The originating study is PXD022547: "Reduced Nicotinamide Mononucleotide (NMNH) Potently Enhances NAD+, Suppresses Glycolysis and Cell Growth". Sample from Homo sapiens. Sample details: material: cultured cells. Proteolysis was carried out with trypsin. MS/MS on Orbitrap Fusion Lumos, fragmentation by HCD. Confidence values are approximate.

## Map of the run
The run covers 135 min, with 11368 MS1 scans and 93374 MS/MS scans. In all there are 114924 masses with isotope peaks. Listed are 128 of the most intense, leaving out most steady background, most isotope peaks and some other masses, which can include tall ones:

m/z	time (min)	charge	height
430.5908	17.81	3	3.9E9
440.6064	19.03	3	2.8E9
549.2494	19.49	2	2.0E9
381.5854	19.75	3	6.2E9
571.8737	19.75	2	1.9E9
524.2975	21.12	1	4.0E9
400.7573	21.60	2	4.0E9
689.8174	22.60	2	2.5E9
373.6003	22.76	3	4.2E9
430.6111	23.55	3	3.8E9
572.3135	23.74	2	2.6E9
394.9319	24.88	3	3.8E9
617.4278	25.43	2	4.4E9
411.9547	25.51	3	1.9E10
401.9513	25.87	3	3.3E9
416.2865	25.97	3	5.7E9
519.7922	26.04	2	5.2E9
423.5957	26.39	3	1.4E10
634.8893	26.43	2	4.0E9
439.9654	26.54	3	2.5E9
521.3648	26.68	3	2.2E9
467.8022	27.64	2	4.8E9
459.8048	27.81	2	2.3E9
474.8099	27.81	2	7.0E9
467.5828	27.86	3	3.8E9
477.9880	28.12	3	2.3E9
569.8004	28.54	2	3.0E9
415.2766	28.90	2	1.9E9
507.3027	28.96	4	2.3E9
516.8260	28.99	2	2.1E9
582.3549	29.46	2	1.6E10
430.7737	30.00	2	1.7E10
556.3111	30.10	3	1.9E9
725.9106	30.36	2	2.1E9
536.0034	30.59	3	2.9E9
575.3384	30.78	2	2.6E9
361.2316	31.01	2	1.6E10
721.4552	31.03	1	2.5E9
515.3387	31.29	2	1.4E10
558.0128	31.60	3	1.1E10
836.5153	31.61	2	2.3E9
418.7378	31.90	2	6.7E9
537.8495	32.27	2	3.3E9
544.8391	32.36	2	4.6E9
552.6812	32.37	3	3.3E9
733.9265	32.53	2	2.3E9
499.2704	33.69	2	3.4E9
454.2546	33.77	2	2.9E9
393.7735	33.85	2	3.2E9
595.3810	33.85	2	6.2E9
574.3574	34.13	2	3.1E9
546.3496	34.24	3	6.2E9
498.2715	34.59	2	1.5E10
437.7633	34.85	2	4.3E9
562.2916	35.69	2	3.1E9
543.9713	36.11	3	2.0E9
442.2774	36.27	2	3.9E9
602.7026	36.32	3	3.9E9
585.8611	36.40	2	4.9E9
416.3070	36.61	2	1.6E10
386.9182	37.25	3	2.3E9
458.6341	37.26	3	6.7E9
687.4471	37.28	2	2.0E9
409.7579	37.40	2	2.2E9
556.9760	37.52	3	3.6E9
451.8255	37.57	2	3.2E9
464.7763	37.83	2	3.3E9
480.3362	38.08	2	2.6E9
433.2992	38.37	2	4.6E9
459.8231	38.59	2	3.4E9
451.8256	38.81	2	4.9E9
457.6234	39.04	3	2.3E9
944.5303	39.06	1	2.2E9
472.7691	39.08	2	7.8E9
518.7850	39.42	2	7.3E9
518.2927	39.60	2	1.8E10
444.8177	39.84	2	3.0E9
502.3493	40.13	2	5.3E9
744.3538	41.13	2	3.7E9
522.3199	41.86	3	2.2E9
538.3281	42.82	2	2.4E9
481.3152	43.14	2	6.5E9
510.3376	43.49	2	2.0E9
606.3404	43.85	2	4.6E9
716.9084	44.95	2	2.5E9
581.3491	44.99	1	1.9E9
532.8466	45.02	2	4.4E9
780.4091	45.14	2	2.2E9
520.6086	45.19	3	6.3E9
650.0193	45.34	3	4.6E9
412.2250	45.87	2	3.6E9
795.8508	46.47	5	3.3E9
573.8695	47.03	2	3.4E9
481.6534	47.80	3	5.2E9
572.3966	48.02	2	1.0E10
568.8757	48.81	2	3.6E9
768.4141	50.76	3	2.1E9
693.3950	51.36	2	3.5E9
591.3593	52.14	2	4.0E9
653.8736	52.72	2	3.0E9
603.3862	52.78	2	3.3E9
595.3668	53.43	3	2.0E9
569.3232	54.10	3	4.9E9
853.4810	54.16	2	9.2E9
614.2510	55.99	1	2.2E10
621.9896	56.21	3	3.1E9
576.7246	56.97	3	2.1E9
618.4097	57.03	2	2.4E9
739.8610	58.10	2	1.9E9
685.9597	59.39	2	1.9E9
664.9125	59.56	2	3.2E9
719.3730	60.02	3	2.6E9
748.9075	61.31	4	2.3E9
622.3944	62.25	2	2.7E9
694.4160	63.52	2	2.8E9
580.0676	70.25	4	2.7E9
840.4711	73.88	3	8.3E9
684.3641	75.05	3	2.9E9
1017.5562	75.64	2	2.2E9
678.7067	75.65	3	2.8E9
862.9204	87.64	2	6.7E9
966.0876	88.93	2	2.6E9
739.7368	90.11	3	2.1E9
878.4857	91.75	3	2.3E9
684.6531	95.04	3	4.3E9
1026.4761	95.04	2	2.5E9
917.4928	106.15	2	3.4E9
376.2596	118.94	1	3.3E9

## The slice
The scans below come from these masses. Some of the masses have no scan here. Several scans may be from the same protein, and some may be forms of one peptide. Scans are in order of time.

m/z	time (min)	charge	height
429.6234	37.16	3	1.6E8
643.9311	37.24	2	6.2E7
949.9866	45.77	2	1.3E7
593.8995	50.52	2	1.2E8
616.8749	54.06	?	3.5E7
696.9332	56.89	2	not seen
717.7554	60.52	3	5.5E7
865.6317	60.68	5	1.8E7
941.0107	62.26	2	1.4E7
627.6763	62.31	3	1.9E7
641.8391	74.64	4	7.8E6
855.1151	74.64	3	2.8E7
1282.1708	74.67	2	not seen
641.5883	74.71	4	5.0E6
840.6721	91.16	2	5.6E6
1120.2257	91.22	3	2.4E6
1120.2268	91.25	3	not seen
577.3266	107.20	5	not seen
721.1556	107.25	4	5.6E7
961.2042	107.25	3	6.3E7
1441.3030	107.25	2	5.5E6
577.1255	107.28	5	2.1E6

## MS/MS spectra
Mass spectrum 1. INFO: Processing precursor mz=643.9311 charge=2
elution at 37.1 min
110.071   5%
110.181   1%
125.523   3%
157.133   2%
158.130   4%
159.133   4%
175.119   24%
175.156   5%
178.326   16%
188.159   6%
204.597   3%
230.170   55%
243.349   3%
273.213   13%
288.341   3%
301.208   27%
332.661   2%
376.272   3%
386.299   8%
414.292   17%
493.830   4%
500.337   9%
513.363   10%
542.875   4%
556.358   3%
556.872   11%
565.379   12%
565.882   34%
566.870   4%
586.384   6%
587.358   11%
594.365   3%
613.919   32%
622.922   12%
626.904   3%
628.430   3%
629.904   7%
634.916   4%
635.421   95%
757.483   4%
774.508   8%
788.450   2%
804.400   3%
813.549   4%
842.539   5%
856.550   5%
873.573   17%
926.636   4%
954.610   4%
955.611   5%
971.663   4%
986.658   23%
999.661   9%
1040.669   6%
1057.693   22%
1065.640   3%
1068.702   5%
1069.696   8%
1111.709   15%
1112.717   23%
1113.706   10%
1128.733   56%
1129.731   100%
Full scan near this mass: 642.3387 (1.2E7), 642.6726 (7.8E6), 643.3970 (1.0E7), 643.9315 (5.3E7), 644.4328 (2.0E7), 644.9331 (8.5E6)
Possible identities:
1) (tmt)-AIVEK(tmt)LR (probable)
Fragment matches: 175.119: y1, 230.170: whole tag, 273.213: a1, 301.208: b1, 386.299: a2, 414.292: b2, 493.830: y6(2+), 500.337: b5(2+), 513.363: b3, 556.872: b6(2+), 628.430: y3-NH3, 634.916: precursor-H2O(2+), 635.421: precursor-NH3(2+), 757.483: y4-NH3, 774.508: y4, 856.550: y5-NH3, 873.573: y5, 971.663: a5, 986.658: y6, 999.661: b5

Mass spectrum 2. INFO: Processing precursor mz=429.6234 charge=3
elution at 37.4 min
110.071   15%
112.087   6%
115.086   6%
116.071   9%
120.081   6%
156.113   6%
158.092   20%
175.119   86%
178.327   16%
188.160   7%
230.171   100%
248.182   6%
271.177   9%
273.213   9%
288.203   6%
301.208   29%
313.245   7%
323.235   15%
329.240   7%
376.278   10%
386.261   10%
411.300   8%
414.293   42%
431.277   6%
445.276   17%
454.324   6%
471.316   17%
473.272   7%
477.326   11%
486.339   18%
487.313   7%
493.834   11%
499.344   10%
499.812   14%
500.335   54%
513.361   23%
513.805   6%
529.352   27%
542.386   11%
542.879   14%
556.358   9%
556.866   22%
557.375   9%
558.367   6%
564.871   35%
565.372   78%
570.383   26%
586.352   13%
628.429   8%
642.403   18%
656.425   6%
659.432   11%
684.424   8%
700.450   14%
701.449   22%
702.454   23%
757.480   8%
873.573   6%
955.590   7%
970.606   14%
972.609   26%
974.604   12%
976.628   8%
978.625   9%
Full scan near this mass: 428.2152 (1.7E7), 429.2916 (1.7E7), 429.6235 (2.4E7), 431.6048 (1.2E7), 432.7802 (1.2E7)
The same neutral mass as scan 1, in a different charge state and at about the same time. Shared peaks include scan 1's b1, b2, b3, b5(2+), y1, y5 and y6(2+).
Possible identities:
1) (tmt)-AIVEK(tmt)LR (confident)
Fragment matches: 112.087: imm. R-NH3, 158.092: y1-NH3, 175.119: y1, 230.171: whole tag, 271.177: y2-NH3, 273.213: a1, 288.203: y2, 301.208: b1, 323.235: y3(2+), 414.293: b2, 493.834: y6(2+), 500.335: b5(2+), 513.361: b3, 642.403: b4, 757.480: y4-NH3, 873.573: y5

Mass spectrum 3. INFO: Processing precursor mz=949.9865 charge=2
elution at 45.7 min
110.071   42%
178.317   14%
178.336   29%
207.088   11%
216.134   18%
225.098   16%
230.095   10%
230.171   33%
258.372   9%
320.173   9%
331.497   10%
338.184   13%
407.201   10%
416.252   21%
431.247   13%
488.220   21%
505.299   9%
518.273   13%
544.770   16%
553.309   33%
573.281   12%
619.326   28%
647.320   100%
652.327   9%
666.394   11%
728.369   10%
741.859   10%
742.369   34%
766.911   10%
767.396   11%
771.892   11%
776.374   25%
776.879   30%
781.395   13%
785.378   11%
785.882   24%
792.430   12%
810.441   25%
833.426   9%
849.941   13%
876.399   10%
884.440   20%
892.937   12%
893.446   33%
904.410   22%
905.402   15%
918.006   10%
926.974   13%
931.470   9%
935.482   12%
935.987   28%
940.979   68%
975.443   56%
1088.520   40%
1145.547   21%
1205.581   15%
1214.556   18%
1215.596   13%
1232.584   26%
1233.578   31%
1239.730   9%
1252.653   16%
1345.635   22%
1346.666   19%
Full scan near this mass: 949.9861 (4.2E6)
Possible identities: no confident match

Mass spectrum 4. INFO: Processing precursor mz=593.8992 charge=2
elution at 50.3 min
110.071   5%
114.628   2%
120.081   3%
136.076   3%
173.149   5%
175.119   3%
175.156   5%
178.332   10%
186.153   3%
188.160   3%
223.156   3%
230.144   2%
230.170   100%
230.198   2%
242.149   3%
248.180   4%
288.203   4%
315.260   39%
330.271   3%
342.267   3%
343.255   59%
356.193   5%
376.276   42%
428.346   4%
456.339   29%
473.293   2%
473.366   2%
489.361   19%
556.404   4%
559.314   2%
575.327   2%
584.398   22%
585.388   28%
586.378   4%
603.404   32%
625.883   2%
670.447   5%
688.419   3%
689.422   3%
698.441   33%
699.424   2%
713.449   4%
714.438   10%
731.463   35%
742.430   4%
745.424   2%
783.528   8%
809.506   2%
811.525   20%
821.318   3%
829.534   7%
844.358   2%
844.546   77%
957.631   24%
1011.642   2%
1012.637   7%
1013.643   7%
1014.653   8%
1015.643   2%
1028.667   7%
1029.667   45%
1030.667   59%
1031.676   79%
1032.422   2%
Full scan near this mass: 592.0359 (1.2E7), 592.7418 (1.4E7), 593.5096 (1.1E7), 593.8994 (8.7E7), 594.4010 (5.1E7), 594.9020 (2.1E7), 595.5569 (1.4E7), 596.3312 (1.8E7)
Possible identities: no confident match

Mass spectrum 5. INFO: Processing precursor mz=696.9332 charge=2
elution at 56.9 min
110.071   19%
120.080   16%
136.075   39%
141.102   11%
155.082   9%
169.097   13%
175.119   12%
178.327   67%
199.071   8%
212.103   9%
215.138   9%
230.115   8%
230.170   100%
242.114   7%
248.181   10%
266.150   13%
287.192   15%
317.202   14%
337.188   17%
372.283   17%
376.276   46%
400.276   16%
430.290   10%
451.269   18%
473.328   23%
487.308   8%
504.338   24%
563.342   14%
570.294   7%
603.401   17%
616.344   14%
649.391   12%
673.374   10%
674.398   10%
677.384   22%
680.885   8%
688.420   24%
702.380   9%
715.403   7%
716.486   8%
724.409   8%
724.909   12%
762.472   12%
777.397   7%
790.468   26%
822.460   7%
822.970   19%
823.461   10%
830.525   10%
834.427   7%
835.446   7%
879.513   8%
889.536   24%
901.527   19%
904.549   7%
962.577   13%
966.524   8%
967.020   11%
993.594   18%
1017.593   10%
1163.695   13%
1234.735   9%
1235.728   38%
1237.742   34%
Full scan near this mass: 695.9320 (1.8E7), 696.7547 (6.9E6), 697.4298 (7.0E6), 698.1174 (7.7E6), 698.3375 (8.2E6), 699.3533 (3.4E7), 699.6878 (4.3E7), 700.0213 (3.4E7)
Possible identities:
1) (tmt)-GIYNLVQK(tmt) (confident)
Fragment matches: 136.075: imm. Y, 230.170: whole tag, 287.192: b1, 372.283: a2, 376.276: y1, 400.276: b2, 487.308: y2-NH3, 504.338: y2, 563.342: b3, 603.401: y3, 649.391: a4, 677.384: b4, 688.420: precursor-NH3(2+), 716.486: y4, 762.472: a5, 790.468: b5, 830.525: y5, 889.536: b6, 993.594: y6, 1017.593: b7

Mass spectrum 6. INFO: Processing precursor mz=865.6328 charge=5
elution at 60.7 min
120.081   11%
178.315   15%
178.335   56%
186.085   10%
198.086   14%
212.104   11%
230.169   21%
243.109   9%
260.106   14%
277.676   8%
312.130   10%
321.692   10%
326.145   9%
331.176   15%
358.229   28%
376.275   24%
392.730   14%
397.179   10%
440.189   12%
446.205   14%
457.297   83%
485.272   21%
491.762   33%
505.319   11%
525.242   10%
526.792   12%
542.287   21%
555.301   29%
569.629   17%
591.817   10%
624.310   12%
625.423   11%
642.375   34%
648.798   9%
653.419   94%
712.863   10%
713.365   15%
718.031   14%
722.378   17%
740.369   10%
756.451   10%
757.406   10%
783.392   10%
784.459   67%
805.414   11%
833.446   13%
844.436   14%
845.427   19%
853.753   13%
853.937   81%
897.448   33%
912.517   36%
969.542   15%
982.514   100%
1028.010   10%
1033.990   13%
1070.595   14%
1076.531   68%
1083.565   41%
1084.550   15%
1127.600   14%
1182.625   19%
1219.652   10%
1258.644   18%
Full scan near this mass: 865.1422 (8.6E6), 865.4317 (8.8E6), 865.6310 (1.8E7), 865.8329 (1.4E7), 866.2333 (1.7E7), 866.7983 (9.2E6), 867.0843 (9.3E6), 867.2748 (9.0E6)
Possible identities:
1) (tmt)-QVPVMQGTGMQGASIQGGSQPGGFSPGQNQVTPQDHEK(tmt) via the M+1 peak (confident)
Fragment matches: 120.081: imm. F, 186.085: internal QG, 212.104: internal PGG, 230.169: whole tag, 243.109: internal QN, 260.106: internal MQ, 321.692: y3(2+), 358.229: b1, 376.275: y1, 446.205: internal PGGFS, 457.297: b2, 491.762: y6(2+), 505.319: y2, 525.242: internal PGQNQ, 542.287: y7(2+), 569.629: y13(3+), 591.817: y8(2+), 624.310: internal PGQNQV, 625.423: a4, 642.375: y3, 653.419: b4, 712.863: y10(2+), 713.365: y10(2+) iso1, 718.031: y18(3+), 740.369: y4-NH3, 757.406: y4, 784.459: b5, 805.414: y12(2+), 845.427: y13-NH3(2+), 853.937: y13(2+), 897.448: y14(2+), 912.517: b6, 969.542: b7, 982.514: y6, 1028.010: y17(2+), 1070.595: b8, 1076.531: y18(2+), 1083.565: y7, 1127.600: b9, 1182.625: y8, 1258.644: b10

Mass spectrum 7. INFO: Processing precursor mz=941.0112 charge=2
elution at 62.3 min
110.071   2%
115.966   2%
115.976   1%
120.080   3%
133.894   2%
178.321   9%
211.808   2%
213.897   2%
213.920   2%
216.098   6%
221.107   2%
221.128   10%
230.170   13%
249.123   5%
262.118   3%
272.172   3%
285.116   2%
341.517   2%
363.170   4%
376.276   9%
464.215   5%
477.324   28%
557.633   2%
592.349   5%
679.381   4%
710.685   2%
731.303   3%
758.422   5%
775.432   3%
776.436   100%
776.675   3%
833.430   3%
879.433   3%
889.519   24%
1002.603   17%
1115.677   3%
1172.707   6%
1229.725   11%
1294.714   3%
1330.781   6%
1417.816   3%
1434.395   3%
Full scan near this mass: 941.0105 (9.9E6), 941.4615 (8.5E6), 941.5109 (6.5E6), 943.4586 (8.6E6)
Possible identities:
1) TFNTSTGGLLLPSDTK(tmt) (confident)
Fragment matches: 120.080: imm. F, 216.098: internal NT, 221.128: a2, 230.170: whole tag, 249.123: b2, 262.118: internal FN, 363.170: b3, 376.276: y1, 464.215: b4, 477.324: y2, 592.349: y3, 679.381: y4, 758.422: y5-H2O, 776.436: y5, 879.433: b9, 889.519: y6, 1002.603: y7, 1115.677: y8, 1172.707: y9, 1229.725: y10, 1330.781: y11, 1417.816: y12

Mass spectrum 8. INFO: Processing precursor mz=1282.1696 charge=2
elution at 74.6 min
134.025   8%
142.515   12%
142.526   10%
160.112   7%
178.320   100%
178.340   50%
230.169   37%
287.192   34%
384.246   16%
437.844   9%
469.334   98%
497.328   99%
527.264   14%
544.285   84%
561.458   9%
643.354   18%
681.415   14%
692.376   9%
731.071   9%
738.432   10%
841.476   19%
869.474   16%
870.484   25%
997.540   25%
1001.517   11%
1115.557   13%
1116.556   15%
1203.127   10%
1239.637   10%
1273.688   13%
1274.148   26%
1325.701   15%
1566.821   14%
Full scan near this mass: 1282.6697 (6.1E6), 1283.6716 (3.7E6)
Possible identities:
1) (tmt)-GPIPSGMQGPSPINMGAVVPQGSR (confident)
Fragment matches: 230.169: whole tag, 287.192: b1, 384.246: b2, 469.334: a3, 497.328: b3, 527.264: y5-NH3, 544.285: y5, 643.354: y6, 681.415: b5, 738.432: b6, 841.476: a7, 869.474: b7, 870.484: y9, 997.540: b8, 1001.517: y10, 1115.557: y11, 1116.556: y11 iso1, 1325.701: y13, 1566.821: y16

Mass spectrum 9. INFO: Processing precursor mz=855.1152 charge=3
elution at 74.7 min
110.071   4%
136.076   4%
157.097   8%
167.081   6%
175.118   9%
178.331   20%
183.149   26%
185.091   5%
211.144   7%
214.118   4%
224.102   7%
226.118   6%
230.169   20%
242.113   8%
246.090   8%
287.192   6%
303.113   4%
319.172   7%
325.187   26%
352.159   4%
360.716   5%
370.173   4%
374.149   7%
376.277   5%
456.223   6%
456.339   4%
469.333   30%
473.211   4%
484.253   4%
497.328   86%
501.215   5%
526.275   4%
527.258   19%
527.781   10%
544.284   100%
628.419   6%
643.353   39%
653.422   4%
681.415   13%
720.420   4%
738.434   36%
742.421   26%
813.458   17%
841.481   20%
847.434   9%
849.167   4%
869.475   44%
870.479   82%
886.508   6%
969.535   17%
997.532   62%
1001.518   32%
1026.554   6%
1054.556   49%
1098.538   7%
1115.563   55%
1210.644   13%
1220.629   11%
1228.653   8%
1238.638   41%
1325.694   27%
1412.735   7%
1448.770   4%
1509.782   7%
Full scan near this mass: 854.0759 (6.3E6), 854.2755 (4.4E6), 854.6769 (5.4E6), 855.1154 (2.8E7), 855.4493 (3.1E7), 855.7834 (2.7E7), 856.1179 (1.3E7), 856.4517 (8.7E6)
The same neutral mass as scan 8, at another charge and at about the same time. Recurring here: scan 8's b7, b8, y5, y6, y9, y10, y11 and y13.
Possible identities:
1) (tmt)-GPIPSGMQGPSPINMGAVVPQGSR (confident)
Fragment matches: 157.097: internal PS-CO, 167.081: internal PS-H2O, 175.118: y1, 183.149: internal PI-CO, 185.091: internal PS, 211.144: internal PI, 224.102: internal PSG-H2O, 226.118: internal PQ, 230.169: whole tag, 242.113: internal PSG, 246.090: internal NM, 287.192: b1, 303.113: internal NMG, 319.172: y3, 325.187: internal PIN, 370.173: internal QGPS, 374.149: internal GMQG, 469.333: a3, 497.328: b3, 501.215: internal PSGMQ, 526.275: y5-H2O, 527.258: y5-NH3, 544.284: y5, 643.353: y6, 653.422: a5, 681.415: b5, 720.420: b6-H2O, 738.434: b6, 742.421: y7, 813.458: y8, 841.481: a7, 869.475: b7, 870.479: y9, 969.535: a8, 997.532: b8, 1001.518: y10, 1026.554: a9, 1054.556: b9, 1098.538: y11-NH3, 1115.563: y11, 1210.644: y12-H2O, 1220.629: b11-H2O, 1228.653: y12, 1238.638: b11, 1325.694: y13, 1412.735: y14, 1448.770: b13, 1509.782: y15

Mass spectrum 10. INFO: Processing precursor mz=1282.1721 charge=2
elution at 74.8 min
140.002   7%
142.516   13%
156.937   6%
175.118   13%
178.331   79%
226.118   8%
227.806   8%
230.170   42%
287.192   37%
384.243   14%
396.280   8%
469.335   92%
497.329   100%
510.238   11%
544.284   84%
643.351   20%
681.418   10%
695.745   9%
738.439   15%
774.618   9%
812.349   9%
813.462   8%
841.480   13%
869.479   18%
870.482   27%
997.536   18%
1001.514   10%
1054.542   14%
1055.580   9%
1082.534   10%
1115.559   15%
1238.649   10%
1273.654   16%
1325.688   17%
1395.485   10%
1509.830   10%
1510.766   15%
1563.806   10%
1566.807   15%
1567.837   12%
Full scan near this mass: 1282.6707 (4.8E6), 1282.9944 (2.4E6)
The same precursor as scan 8 and at about the same time. Recurring here: that scan's b8, y5, y6, y9, y10, y11, y13 and y16.
Possible identities:
1) (tmt)-GPIPSGMQGPSPINMGAVVPQGSR (confident)
Fragment matches: 175.118: y1, 226.118: internal PQ, 230.170: whole tag, 287.192: b1, 384.243: b2, 469.335: a3, 497.329: b3, 544.284: y5, 643.351: y6, 681.418: b5, 738.439: b6, 813.462: y8, 841.480: a7, 869.479: b7, 870.482: y9, 997.536: b8, 1001.514: y10, 1054.542: b9, 1115.559: y11, 1238.649: b11, 1273.654: precursor-NH3(2+), 1325.688: y13, 1566.807: y16

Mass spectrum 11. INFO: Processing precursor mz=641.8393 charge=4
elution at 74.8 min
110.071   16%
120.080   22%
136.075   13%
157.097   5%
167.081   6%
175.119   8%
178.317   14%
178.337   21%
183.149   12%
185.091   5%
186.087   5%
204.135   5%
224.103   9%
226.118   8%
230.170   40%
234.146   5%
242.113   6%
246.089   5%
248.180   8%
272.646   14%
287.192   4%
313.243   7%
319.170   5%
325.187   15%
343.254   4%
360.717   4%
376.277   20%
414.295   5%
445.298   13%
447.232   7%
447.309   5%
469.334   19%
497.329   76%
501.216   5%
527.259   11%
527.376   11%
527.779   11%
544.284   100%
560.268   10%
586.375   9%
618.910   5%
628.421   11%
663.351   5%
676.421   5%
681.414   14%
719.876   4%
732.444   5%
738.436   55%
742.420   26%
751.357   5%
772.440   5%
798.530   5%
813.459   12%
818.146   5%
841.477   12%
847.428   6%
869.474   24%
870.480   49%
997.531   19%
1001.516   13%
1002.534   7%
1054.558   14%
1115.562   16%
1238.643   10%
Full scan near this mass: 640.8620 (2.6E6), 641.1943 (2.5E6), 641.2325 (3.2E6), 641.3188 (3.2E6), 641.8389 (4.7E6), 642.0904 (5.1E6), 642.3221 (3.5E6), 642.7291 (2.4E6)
Possible identities:
1) (tmt)-GPIPSGMQGPSPINMGAVVPQGSR via the M+1 peak (confident)
Fragment matches: 157.097: internal PS-CO, 167.081: internal PS-H2O, 175.119: y1, 185.091: internal PS, 186.087: internal QG, 224.103: internal PSG-H2O, 226.118: internal PQ, 230.170: whole tag, 242.113: internal PSG, 246.089: internal NM, 272.646: y5(2+), 287.192: b1, 319.170: y3, 325.187: internal PIN, 447.232: y4, 469.334: a3, 497.329: b3, 501.216: internal PSGMQ, 527.259: y5-NH3, 544.284: y5, 663.351: y13(2+), 681.414: b5, 738.436: b6, 742.420: y7, 813.459: y8, 841.477: a7, 869.474: b7, 870.480: y9, 997.531: b8, 1001.516: y10, 1054.558: b9, 1115.562: y11, 1238.643: b11

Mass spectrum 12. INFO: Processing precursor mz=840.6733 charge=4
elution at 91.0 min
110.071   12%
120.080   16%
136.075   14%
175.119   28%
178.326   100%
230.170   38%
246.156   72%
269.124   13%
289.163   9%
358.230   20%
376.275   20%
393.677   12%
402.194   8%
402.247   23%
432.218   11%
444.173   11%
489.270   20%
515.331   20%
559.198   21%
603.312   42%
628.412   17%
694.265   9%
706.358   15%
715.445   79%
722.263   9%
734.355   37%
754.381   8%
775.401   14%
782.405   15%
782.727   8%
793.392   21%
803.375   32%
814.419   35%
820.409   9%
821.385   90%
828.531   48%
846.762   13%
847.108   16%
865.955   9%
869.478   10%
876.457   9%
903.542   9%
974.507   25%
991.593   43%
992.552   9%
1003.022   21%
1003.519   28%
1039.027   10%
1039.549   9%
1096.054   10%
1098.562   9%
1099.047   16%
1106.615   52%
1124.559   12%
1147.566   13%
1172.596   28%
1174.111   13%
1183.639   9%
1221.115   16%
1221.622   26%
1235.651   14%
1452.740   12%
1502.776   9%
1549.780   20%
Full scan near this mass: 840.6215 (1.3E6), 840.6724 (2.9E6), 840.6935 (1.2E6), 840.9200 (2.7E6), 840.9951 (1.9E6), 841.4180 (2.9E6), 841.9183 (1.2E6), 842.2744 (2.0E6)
Possible identities:
1) (tmt)-QMNMSPPPGNAGPVIMSIEEK(tmt)MEADAR via the M+1 peak (confident)
Fragment matches: 175.119: y1, 230.170: whole tag, 246.156: y2, 269.124: internal PGN, 358.230: b1, 432.218: y4, 489.270: b2, 603.312: b3, 706.358: a4, 734.355: b4, 754.381: y11(2+), 793.392: a5, 803.375: b5-H2O, 814.419: y21(3+), 821.385: b5, 846.762: y22(3+), 876.457: y13(2+), 974.507: y15(2+), 1003.022: y16(2+), 1003.519: y16(2+) iso1, 1172.596: y20(2+), 1221.115: y21(2+), 1221.622: y21(2+) iso1

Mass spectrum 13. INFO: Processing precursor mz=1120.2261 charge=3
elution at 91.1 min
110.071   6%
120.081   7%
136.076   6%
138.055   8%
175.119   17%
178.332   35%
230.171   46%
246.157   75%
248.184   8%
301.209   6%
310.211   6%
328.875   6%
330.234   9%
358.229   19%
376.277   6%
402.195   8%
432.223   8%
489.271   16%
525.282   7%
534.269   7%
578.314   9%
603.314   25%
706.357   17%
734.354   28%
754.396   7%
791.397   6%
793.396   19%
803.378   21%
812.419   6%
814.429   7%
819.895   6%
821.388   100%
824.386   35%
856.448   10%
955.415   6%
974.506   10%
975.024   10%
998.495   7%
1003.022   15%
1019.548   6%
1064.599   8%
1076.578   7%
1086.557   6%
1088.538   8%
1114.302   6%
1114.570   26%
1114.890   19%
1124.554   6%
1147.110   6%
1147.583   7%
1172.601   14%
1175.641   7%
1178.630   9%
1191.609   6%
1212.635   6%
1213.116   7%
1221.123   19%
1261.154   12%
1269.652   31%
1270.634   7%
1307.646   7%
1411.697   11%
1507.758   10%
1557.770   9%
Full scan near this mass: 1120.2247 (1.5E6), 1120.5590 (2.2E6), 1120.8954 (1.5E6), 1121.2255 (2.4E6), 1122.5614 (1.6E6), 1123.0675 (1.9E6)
Possible identities:
1) (tmt)-QMNMSPPPGNAGPVIMSIEEK(tmt)MEADAR (confident)
Fragment matches: 175.119: y1, 230.171: whole tag, 246.157: y2, 310.211: internal PVI, 330.234: a1, 358.229: b1, 432.223: y4, 489.271: b2, 525.282: y7(2+), 534.269: internal PPPGNA, 603.314: b3, 706.357: a4, 734.354: b4, 793.396: a5, 803.378: b5-H2O, 821.388: b5, 974.506: y15(2+), 1003.022: y16(2+), 1086.557: y18-H2O(2+), 1172.601: y20(2+), 1221.123: y21(2+), 1269.652: y22(2+), 1307.646: y9, 1507.758: y11

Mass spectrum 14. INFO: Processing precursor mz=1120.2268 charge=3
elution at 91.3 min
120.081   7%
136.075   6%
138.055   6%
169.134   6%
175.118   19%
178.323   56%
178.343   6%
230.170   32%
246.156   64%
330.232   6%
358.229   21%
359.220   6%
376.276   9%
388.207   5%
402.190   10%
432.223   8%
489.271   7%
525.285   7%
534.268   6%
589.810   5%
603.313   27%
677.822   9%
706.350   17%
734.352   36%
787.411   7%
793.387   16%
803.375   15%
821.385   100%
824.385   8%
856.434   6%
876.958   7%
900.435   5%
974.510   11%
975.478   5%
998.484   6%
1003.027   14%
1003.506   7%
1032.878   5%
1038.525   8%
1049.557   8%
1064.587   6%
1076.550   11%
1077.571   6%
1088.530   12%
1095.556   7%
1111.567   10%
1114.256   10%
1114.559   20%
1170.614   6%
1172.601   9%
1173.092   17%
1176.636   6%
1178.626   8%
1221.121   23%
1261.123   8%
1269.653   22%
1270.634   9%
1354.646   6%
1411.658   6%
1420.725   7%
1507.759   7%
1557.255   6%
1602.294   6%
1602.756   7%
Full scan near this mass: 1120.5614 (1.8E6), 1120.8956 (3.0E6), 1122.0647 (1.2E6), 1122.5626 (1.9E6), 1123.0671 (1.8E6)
Same precursor as scan 13 and at about the same time. Shared peaks include scan 13's y4, y7(2+), y11, y15(2+), y16(2+), y20(2+), y21(2+) and y22(2+).
Possible identities:
1) (tmt)-QMNMSPPPGNAGPVIMSIEEK(tmt)MEADAR (confident)
Fragment matches: 175.118: y1, 230.170: whole tag, 246.156: y2, 330.232: a1, 358.229: b1, 432.223: y4, 489.271: b2, 525.285: y7(2+), 534.268: internal PPPGNA, 589.810: y8(2+), 603.313: b3, 734.352: b4, 793.387: a5, 803.375: b5-H2O, 821.385: b5, 900.435: b6-H2O, 974.510: y15(2+), 1003.027: y16(2+), 1038.525: y17(2+), 1049.557: y7, 1095.556: y18(2+), 1114.559: precursor-NH3(3+), 1172.601: y20(2+), 1173.092: y20(2+) iso1, 1178.626: y8, 1221.121: y21(2+), 1261.123: y22-NH3(2+), 1269.653: y22(2+), 1354.646: b11, 1411.658: b12, 1420.725: y10, 1507.759: y11, 1557.255: b25(2+)

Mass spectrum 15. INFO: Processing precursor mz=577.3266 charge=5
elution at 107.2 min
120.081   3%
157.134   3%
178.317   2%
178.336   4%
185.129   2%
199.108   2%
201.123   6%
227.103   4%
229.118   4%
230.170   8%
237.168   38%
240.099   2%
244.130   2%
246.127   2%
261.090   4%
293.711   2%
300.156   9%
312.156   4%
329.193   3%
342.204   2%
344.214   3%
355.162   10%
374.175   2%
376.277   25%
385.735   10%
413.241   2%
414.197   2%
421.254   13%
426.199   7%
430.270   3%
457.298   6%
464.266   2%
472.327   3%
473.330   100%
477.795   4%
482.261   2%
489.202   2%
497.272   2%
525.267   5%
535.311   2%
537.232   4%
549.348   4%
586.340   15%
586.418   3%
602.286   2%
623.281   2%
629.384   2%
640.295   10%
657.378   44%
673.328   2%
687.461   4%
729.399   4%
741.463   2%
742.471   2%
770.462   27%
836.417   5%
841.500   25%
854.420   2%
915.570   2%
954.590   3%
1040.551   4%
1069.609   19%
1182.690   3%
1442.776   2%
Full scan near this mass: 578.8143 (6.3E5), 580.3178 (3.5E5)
Possible identities:
1) (tmt)-NLEALALDLMEPEQAVDLTLPK(tmt) via the M+1 peak (confident)
Fragment matches: 157.134: internal AL-CO, 185.129: internal AL, 199.108: internal EP-CO, 201.123: internal LD-CO, 227.103: internal EP, 229.118: internal LD, 230.170: whole tag, 237.168: y2(2+), 261.090: internal ME, 293.711: y3(2+), 300.156: internal ALD, 342.204: internal LDL, 344.214: b1, 355.162: internal PEQ, 374.175: internal LME, 376.277: y1, 413.241: internal LALD, 414.197: internal QAVD, 426.199: internal PEQA, 457.298: b2, 473.330: y2, 489.202: internal DLME, 525.267: internal PEQAV, 586.340: b3, 586.418: y3, 629.384: a4, 640.295: internal PEQAVD, 657.378: b4, 687.461: y4, 742.471: a5, 770.462: b5, 841.500: b6, 915.570: y6, 954.590: b7, 1069.609: b8, 1182.690: b9, 1442.776: b11

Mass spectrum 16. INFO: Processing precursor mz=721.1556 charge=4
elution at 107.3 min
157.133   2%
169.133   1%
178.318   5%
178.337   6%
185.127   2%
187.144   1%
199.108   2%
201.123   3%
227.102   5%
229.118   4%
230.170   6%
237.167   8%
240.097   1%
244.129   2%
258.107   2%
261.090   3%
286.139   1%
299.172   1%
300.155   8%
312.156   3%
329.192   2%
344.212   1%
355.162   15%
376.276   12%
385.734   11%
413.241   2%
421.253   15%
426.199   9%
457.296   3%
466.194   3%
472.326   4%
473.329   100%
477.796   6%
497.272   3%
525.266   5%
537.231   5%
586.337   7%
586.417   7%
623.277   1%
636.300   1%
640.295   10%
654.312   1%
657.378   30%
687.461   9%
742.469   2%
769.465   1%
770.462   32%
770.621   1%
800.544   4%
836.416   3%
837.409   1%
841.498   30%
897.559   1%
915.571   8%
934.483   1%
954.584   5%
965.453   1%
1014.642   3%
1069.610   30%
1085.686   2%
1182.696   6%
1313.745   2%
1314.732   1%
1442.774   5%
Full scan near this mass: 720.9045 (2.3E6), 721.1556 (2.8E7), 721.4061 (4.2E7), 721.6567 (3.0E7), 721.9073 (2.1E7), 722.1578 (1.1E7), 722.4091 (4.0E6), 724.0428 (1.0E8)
Possible identities:
1) (tmt)-NLEALALDLMEPEQAVDLTLPK(tmt) (confident)
Fragment matches: 157.133: internal AL-CO, 185.127: internal AL, 199.108: internal EP-CO, 201.123: internal LD-CO, 227.102: internal EP, 229.118: internal LD, 230.170: whole tag, 237.167: y2(2+), 240.097: internal EQ-H2O, 258.107: internal EQ, 261.090: internal ME, 286.139: internal AVD, 299.172: internal QAV, 300.155: internal ALD, 344.212: b1, 355.162: internal PEQ, 376.276: y1, 413.241: internal LALD, 426.199: internal PEQA, 457.296: b2, 473.329: y2, 525.266: internal PEQAV, 586.337: b3, 586.417: y3, 640.295: internal PEQAVD, 657.378: b4, 687.461: y4, 742.469: a5, 770.462: b5, 800.544: y5, 841.498: b6, 897.559: y6-H2O, 915.571: y6, 954.584: b7, 1014.642: y7, 1069.610: b8, 1085.686: y8, 1182.696: b9, 1313.745: b10, 1442.774: b11

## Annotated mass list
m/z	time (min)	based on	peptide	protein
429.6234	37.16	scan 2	(tmt)-AIVEK(tmt)LR	XRCC6
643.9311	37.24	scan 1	(tmt)-AIVEK(tmt)LR	XRCC6
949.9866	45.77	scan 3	no label	-
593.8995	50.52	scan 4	no label	-
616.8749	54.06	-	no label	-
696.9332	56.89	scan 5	(tmt)-GIYNLVQK(tmt)	XRCC6
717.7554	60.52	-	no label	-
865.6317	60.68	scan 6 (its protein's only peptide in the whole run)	(tmt)-QVPVMQGTGMQGASIQGGSQPGGFSPGQNQVTPQDHEK(tmt) via the M+1 peak	CSTF2 (rests on one peptide)
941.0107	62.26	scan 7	TFNTSTGGLLLPSDTK(tmt)	XRCC6
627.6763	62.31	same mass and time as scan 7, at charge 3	TFNTSTGGLLLPSDTK(tmt)	XRCC6
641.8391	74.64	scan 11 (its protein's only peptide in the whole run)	(tmt)-GPIPSGMQGPSPINMGAVVPQGSR via the M+1 peak	CSTF2 (rests on one peptide)
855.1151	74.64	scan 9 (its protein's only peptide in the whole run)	(tmt)-GPIPSGMQGPSPINMGAVVPQGSR	CSTF2 (rests on one peptide)
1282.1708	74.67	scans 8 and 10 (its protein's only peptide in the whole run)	(tmt)-GPIPSGMQGPSPINMGAVVPQGSR	CSTF2 (rests on one peptide)
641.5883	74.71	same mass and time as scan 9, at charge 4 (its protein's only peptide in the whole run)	(tmt)-GPIPSGMQGPSPINMGAVVPQGSR	CSTF2 (rests on one peptide)
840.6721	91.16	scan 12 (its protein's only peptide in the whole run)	(tmt)-QMNMSPPPGNAGPVIMSIEEK(tmt)MEADAR via the M+1 peak	PABPN1 (or a close relative) (rests on one peptide)
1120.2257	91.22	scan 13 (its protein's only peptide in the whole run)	(tmt)-QMNMSPPPGNAGPVIMSIEEK(tmt)MEADAR	PABPN1 (or a close relative) (rests on one peptide)
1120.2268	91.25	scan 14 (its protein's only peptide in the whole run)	(tmt)-QMNMSPPPGNAGPVIMSIEEK(tmt)MEADAR	PABPN1 (or a close relative) (rests on one peptide)
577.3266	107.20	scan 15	(tmt)-NLEALALDLMEPEQAVDLTLPK(tmt) via the M+1 peak	XRCC6
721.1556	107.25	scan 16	(tmt)-NLEALALDLMEPEQAVDLTLPK(tmt)	XRCC6
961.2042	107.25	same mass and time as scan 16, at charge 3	(tmt)-NLEALALDLMEPEQAVDLTLPK(tmt)	XRCC6
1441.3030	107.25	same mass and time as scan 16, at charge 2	(tmt)-NLEALALDLMEPEQAVDLTLPK(tmt)	XRCC6
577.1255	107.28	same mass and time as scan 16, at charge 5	(tmt)-NLEALALDLMEPEQAVDLTLPK(tmt)	XRCC6

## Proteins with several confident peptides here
- Scans 1, 2, 5, 7, 15 and 16: 4 peptides of X-ray repair cross-complementing protein 6 (XRCC6, P12956). These scans cover residues 272-279, 302-317, 464-470 and 489-510 of its 609 residues.
- Scans 6, 8, 9, 10 and 11: 2 peptides of Cleavage stimulation factor subunit 2 (CSTF2, P33240). These scans cover residues 476-537 of its 577 residues.